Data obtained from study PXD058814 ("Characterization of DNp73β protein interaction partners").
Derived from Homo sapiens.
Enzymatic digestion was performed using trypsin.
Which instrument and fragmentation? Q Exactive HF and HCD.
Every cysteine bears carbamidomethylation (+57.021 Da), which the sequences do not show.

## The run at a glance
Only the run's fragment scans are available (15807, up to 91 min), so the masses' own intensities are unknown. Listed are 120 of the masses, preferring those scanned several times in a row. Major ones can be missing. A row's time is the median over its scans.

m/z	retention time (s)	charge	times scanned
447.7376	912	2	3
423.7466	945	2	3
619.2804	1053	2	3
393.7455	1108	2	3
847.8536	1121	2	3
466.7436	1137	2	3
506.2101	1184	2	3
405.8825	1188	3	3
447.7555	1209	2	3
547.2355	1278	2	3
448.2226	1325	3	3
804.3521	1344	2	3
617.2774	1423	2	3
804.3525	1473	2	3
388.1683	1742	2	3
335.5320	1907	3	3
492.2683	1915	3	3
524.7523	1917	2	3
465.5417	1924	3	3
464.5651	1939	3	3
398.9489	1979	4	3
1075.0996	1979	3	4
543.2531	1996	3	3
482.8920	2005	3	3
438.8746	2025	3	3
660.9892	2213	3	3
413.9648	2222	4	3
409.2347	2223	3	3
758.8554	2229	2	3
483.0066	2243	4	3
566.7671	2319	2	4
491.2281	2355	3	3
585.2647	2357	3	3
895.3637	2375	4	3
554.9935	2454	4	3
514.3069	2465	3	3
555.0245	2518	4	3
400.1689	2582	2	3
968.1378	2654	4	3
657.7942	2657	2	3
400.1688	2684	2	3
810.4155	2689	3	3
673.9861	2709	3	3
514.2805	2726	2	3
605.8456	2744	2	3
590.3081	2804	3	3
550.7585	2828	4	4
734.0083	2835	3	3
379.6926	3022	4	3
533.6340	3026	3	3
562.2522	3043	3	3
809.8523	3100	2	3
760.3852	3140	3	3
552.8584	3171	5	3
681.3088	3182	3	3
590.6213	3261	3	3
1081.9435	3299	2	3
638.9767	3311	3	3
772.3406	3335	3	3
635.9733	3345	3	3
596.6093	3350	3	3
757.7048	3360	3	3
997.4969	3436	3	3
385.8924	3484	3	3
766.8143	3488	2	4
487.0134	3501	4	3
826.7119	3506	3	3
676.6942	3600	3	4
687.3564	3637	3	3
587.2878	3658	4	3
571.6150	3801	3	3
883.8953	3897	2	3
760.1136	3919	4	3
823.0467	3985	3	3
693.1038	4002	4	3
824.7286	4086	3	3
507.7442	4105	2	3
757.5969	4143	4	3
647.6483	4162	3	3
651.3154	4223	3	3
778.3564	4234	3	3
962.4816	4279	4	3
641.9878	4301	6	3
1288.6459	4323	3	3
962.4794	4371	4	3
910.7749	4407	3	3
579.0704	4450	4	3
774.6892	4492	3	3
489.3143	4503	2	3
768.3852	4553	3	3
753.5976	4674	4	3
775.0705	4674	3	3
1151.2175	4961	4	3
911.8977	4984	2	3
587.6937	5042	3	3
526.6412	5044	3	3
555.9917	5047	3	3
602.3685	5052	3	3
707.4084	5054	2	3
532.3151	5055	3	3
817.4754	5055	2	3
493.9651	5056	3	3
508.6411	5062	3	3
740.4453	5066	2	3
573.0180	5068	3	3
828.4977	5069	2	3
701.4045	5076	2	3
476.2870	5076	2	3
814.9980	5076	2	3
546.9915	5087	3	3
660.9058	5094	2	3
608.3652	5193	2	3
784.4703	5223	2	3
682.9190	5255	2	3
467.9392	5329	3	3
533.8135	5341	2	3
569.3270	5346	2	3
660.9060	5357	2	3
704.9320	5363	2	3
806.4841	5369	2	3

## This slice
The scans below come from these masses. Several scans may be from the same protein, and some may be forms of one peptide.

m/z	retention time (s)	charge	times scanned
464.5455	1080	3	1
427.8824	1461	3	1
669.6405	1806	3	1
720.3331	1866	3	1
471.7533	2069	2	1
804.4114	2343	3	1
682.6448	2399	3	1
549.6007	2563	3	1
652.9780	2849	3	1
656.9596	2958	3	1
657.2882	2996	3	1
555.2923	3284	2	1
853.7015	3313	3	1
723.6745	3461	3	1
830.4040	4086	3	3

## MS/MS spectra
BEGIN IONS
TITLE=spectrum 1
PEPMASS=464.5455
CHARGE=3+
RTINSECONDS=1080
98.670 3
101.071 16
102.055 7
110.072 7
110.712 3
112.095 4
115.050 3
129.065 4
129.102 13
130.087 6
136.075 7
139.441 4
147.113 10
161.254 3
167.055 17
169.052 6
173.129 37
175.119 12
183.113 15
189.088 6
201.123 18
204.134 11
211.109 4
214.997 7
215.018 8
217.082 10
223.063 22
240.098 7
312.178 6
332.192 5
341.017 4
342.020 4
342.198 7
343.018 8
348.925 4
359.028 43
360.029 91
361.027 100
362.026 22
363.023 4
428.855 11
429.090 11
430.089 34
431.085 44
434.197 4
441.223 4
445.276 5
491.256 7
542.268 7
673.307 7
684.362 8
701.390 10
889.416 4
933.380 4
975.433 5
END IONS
Possible identities: {"TVSESSQMTEHR": "very strong"}
Identified fragments: a2 (173.129), b2 (201.123), Imm-Q (101.071), b2-H2O (183.113), y1 (175.119), Imm-H (110.072), Imm-E (102.055), y5 (673.307), y4 (542.268), y2 (312.178), y8 (975.433), y3 (441.223)

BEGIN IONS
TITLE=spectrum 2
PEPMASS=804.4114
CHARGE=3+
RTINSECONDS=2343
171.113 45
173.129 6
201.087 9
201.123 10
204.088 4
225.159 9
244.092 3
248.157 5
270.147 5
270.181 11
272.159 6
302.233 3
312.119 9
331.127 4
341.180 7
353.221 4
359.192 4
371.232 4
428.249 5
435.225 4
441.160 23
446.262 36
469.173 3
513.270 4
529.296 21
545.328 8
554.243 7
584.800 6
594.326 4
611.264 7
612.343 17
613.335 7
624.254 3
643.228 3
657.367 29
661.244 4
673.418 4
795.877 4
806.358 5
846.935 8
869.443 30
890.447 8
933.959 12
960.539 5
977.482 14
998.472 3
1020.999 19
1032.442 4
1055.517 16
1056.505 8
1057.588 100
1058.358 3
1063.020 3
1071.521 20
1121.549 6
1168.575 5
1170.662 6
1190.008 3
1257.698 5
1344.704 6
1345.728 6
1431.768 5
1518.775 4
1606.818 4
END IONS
Possible identities: unidentified

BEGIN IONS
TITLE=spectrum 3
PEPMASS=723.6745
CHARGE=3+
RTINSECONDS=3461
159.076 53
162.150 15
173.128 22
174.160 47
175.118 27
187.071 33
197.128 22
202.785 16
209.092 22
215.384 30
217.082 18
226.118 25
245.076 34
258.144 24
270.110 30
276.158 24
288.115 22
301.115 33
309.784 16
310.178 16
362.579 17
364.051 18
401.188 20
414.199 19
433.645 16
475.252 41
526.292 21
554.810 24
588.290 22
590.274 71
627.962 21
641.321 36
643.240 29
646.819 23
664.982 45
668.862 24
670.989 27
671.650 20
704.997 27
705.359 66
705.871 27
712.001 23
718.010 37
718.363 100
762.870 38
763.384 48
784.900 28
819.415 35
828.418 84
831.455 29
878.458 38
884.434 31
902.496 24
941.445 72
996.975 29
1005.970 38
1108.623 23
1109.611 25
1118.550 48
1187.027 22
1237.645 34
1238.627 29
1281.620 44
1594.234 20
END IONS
Possible identities: {"GTEDELDKYSEALKDAQEK": "very strong"}
Identified fragments: y6 (718.363), y16++ (941.445), y5 (590.274), y12++ (705.359), b2 (159.076), y10 (1118.550), y11 (1281.620), y4 (475.252), y17++ (1005.970), y13++ (762.870), p-NH3+++ (718.010), y11++ (641.321), y14++ (819.415), ED internal (245.076), DA internal (187.071), b3-H2O (270.110), y7 (831.455), y17-H2O++ (996.975), y2 (276.158), y8 (902.496), y2-H2O (258.144), b3 (288.115), SE internal (217.082)

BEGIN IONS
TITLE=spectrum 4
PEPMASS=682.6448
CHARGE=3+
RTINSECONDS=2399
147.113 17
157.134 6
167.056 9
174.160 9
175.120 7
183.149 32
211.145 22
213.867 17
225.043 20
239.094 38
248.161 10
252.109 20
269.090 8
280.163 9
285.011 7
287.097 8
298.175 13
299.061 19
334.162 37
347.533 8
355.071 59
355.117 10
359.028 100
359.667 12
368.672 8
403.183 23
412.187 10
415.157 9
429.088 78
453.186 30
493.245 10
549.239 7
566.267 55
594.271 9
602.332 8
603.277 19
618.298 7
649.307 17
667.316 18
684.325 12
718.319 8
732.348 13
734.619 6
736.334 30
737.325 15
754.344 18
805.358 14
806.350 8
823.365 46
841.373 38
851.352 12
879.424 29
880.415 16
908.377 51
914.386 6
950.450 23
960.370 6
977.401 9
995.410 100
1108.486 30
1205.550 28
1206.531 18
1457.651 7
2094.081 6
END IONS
Possible identities: {"HNSNITSSPLSGDENNMTK": "very strong"}
Identified fragments: y9 (995.410), b5 (566.267), y8 (908.377), b8-H2O (823.365), b8 (841.373), b6++ (334.162), PL-CO internal (183.149), b4 (453.186), y10 (1108.486), y6 (736.334), y11 (1205.550), PL internal (211.145), b2 (252.109), y11++ (603.277), b7 (754.344), b6 (667.316), b6-H2O (649.307), y1 (147.113), b7-NH3 (737.325), SPL internal (298.175), y6-H2O++ (359.667), y7 (851.352), b8-H2O++ (412.187), y2 (248.161), y4 (493.245), y9-H2O (977.401), y11-H2O++ (594.271), SPL-H2O internal (280.163), y6++ (368.672), y6-H2O (718.319), b5-NH3 (549.239)

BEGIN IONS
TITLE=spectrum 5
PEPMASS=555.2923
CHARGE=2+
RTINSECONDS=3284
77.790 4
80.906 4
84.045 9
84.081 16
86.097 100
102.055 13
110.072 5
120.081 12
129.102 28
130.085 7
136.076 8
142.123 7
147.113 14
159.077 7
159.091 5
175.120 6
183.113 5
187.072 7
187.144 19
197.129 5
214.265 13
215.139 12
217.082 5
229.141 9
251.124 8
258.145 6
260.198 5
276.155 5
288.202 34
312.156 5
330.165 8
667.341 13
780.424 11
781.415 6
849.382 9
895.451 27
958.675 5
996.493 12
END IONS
Possible identities: {"ITDLYTDLR": "strong"}
Identified fragments: Imm-L/I (86.097), y2 (288.202), y7 (895.451), a2 (187.144), y5 (667.341), y8 (996.493), b2 (215.139), y6 (780.424), Imm-Y (136.076), b3 (330.165), y1 (175.120), b3-H2O (312.156), TD internal (217.082), b2-H2O (197.129)

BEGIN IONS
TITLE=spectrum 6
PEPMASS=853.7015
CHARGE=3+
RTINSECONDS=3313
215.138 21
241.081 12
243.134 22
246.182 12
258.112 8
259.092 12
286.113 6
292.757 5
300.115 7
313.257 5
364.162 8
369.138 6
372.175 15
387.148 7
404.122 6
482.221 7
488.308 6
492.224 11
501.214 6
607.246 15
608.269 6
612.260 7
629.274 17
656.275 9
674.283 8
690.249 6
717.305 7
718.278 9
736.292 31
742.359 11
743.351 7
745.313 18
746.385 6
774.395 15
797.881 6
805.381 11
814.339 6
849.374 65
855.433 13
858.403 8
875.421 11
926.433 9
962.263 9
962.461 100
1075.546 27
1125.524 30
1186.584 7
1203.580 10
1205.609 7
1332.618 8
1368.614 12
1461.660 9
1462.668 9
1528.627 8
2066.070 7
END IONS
Possible identities: {"PSDCTLASAQCNEYSEEEELVK": "very strong"}
Identified fragments: y8 (962.461), y9 (1125.524), b7 (745.313), EEL internal (372.175), y2 (246.182), y11 (1368.614), y7 (875.421), b6-H2O (656.275), b6 (674.283), y7-NH3 (858.403), y12 (1528.627), b3 (300.115), b8-H2O (814.339), EEEL internal (501.214), CNE internal (404.122), y4 (488.308), y6 (746.385)

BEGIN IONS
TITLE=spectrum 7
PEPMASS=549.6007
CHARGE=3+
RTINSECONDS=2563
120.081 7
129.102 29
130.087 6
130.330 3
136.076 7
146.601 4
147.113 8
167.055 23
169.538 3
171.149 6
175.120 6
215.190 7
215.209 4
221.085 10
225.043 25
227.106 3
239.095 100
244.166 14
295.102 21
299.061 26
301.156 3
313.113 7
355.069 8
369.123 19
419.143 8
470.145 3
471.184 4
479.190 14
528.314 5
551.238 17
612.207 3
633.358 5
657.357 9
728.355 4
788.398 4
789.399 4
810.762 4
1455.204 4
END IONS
Possible identities: {"LKENENMMEGNLPK": "strong"}
Identified fragments: y1-H2O (129.102), b9-H2O++ (551.238), y2 (244.166), y6 (657.357), y1 (147.113), y1-NH3 (130.087), y5 (528.314), y7 isotope (789.399), b6 (728.355), y7 (788.398)

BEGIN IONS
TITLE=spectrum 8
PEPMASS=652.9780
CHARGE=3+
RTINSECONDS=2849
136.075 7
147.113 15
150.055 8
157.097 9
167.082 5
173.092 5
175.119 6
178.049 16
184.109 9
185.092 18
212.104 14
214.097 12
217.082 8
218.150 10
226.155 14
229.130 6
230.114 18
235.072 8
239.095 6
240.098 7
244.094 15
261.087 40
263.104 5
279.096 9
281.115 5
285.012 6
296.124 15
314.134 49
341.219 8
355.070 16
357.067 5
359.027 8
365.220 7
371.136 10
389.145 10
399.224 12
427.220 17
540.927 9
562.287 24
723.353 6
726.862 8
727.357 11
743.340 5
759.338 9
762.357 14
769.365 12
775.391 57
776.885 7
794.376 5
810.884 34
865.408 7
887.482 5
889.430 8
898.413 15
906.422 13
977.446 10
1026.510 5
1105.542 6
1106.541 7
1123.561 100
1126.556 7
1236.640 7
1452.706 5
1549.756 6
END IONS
Possible identities: {"ELYPYWISALDTQDDK": "strong"}
Identified fragments: b9 (1123.561), y1 (147.113), y10 isotope (1106.541), b10 (1236.640), Imm-Y (136.075), y10 (1105.542), b12 (1452.706)

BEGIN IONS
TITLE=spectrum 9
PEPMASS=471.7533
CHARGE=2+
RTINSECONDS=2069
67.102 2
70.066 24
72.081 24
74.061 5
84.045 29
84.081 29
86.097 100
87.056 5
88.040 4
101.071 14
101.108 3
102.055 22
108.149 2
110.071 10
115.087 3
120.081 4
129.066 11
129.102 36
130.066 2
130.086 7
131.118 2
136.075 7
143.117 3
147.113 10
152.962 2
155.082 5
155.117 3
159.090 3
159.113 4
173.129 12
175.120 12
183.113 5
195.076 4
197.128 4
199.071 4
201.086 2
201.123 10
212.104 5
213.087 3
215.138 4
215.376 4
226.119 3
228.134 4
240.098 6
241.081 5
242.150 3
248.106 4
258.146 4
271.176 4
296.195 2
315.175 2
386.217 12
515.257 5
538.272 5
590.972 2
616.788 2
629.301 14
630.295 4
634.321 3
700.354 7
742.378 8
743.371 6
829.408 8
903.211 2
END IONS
Possible identities: {"LSLNEPNR": "very strong"}
Identified fragments: Imm-L/I (86.097), Imm-E-H2O (84.045), Imm-P (70.066), Imm-E (102.055), y5 (629.301), y3 (386.217), a2 (173.129), y1 (175.120), b2 (201.123), y6 (742.378), y7 (829.408), y4 (515.257), b2-H2O (183.113), Imm-N (87.056), b3-H2O (296.195)

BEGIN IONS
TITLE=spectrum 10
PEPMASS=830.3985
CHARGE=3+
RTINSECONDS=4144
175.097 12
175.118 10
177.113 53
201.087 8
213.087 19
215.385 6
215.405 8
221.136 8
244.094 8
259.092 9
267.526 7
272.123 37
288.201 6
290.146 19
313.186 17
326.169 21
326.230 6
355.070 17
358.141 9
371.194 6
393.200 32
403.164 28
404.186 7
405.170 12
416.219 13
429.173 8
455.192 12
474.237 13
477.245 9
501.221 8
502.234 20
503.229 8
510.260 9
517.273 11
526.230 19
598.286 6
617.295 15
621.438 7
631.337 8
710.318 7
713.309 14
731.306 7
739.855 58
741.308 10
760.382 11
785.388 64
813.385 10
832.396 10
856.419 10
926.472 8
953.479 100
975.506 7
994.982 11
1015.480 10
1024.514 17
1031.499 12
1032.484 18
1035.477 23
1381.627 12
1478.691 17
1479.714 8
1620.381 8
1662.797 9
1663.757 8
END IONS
Possible identities: {"AAEMVPDLPSPPMEAPAPASNPSGR": "very strong"}
Identified fragments: y10 (953.479), y8 (785.388), y15++ (739.855), b3 (272.123), y8++ (393.200), b4 (403.164), PDL internal (326.169), b5 (502.234), PD internal (213.087), PPMEA internal (526.230), y11 (1024.514), y15 (1478.691), y6 (617.295), y4 (416.219), a5 (474.237), y14 (1381.627), PPME internal (455.192), y9 (856.419), y1 (175.118), PME internal (358.141), y10++ (477.245), y17 (1662.797), AE internal (201.087)

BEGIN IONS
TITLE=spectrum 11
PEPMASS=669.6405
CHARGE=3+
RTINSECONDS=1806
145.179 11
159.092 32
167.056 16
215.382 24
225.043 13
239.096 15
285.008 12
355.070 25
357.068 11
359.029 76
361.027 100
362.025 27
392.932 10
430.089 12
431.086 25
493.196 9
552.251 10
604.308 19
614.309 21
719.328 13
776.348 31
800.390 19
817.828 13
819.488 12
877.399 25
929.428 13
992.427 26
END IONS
Possible identities: {"KTEPSAWSQDTGDANTNGK": "strong"}
Identified fragments: Imm-W (159.092), y8 (776.348), y10 (992.427), y9 (877.399), b6 (614.309), b7 (800.390), y6 (604.308), y7 (719.328)

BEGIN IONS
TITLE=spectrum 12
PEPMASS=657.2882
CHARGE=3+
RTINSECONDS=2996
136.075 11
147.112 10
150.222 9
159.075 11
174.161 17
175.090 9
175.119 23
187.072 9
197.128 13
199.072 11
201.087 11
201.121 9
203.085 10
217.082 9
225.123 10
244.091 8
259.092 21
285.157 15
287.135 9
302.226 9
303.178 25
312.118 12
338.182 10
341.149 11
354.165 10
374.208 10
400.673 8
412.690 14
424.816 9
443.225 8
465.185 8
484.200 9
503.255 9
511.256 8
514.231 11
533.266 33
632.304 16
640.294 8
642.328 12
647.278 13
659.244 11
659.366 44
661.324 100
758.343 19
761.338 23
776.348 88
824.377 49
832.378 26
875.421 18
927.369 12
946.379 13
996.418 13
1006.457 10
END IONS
Possible identities: {"MAETVDTSEMVN(+0.98)GATEQR": "very strong"}
Identified fragments: y6 (661.324), y7 (776.348), y4 (533.266), y2 (303.178), y1 (175.119), y7-H2O (758.343), y8 (875.421), b9-H2O (946.379), b6 (647.278), DT-H2O internal (199.072), AE internal (201.087), b5-H2O (514.231), y9 (1006.457), b2 (203.085), a2 (175.090), DT internal (217.082), N(+0.98)GA internal (244.091)

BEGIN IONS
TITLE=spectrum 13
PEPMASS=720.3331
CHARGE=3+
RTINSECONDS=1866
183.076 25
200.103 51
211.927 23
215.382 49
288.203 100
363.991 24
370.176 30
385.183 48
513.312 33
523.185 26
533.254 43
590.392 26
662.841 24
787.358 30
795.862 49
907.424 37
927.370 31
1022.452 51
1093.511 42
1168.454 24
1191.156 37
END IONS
Possible identities: {"AQNAPSPGQSQADSSSLEQEK": "strong"}
Identified fragments: b2 (200.103), y9 (1022.452), y15++ (795.862), b4 (385.183), y4 (533.254), y10 (1093.511), y8 (907.424), y15-NH3++ (787.358), b2-NH3 (183.076)

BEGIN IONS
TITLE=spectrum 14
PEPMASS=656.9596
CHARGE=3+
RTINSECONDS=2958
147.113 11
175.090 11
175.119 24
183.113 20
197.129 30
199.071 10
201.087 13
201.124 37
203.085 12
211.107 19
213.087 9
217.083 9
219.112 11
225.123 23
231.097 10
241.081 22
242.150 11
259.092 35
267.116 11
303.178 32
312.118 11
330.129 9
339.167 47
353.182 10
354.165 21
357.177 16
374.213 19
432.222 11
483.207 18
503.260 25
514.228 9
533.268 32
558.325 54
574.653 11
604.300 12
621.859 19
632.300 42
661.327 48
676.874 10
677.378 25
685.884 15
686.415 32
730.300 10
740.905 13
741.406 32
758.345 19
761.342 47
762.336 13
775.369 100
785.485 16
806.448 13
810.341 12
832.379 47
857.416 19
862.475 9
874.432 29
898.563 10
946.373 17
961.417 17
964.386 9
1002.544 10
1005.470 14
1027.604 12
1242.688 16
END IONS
Relative to scan 12, this peptide measures about 0.99 Da lighter. Recurring here: scan 12's b2, y1, y2, y4 and y6. Shifted by that mass: that scan's y7 to 775.369, y8 to 874.432, y9 to 1005.470.
Possible identities: {"MAETVDTSEMVNGATEQR": "very strong"}
Identified fragments: y7 (775.369), y6 (661.327), y2 (303.178), y4 (533.268), y8 (874.432), y1 (175.119), y7-NH3 (758.345), y8-NH3 (857.416), b9-H2O (946.373), y9 (1005.470), b2 (203.085), y5 (604.300), a2 (175.090), y3 (432.222), b7-H2O (730.300), b5-H2O (514.228), b9 (964.386)

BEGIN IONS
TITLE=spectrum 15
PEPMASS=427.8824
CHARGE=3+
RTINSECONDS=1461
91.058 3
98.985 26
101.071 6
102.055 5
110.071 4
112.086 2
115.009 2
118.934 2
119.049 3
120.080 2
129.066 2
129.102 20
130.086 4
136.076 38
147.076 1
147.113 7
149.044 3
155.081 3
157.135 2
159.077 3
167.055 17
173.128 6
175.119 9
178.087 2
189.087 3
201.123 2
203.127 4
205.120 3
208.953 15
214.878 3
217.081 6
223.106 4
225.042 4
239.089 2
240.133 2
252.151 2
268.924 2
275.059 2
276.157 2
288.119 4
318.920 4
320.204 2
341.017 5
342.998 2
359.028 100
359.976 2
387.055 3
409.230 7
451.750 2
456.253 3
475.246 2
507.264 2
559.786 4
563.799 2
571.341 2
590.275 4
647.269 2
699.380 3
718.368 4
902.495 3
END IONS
Against scan 3, this peptide measures about 887.38 Da lighter. The peaks in common include scan 3's y2, y4, y5, y6 and y8.
Possible identities: {"YSEALKDAQEK": "very strong"}
Identified fragments: Imm-Y (136.076), y1-H2O (129.102), y1 (147.113), Imm-Q (101.071), Imm-E (102.055), y6 (718.368), y10++ (559.786), y1-NH3 (130.086), y5 (590.275), a2 (223.106), y8 (902.495), y9-H2O++ (507.264), y4 (475.246), y8++ (451.750), y2 (276.157)

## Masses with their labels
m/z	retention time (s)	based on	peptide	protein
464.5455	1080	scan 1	TVSESSQMTEHR	ARHGAP11A
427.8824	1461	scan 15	YSEALKDAQEK	TPM1 (or a close relative)
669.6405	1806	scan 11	KTEPSAWSQDTGDANTNGK	MTDH
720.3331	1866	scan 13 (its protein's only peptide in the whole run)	AQNAPSPGQSQADSSSLEQEK	SBF1 (rests on one peptide)
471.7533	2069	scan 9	LSLNEPNR	ARHGAP11A
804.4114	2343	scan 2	unlabelled	-
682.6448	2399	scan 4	HNSNITSSPLSGDENNMTK	ARHGAP11A
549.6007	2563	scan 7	LKENENMMEGNLPK	ARHGAP11A
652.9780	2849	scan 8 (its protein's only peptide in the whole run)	ELYPYWISALDTQDDK	ARAP2 (rests on one peptide)
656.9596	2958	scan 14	MAETVDTSEMVNGATEQR	SPTBN1
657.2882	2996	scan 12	MAETVDTSEMVN(+0.98)GATEQR	SPTBN1
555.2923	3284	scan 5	ITDLYTDLR	SPTBN1
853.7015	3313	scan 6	PSDCTLASAQCNEYSEEEELVK	DHX30
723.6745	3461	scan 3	GTEDELDKYSEALKDAQEK	TPM1 (or a close relative)
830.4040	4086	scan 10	AAEMVPDLPSPPMEAPAPASNPSGR	TOM1L2

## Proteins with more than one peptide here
- Scans 1, 4, 7 and 9: 4 peptides of Rho GTPase-activating protein 11A (ARHGAP11A, Q6P4F7). These scans cover residues 575-593, 737-750, 794-805 and 817-824 of its 1023 residues.
- Scans 3 and 15: 2 peptides of Tropomyosin alpha-1 chain (TPM1, P09493). These scans cover residues 52-70 of its 284 residues. Each could also come from a close relative.
- Scans 5, 12 and 14: 2 peptides of Spectrin beta chain, non-erythrocytic 1 (SPTBN1, Q01082). These scans cover residues 75-83 and 2141-2158 of its 2364 residues.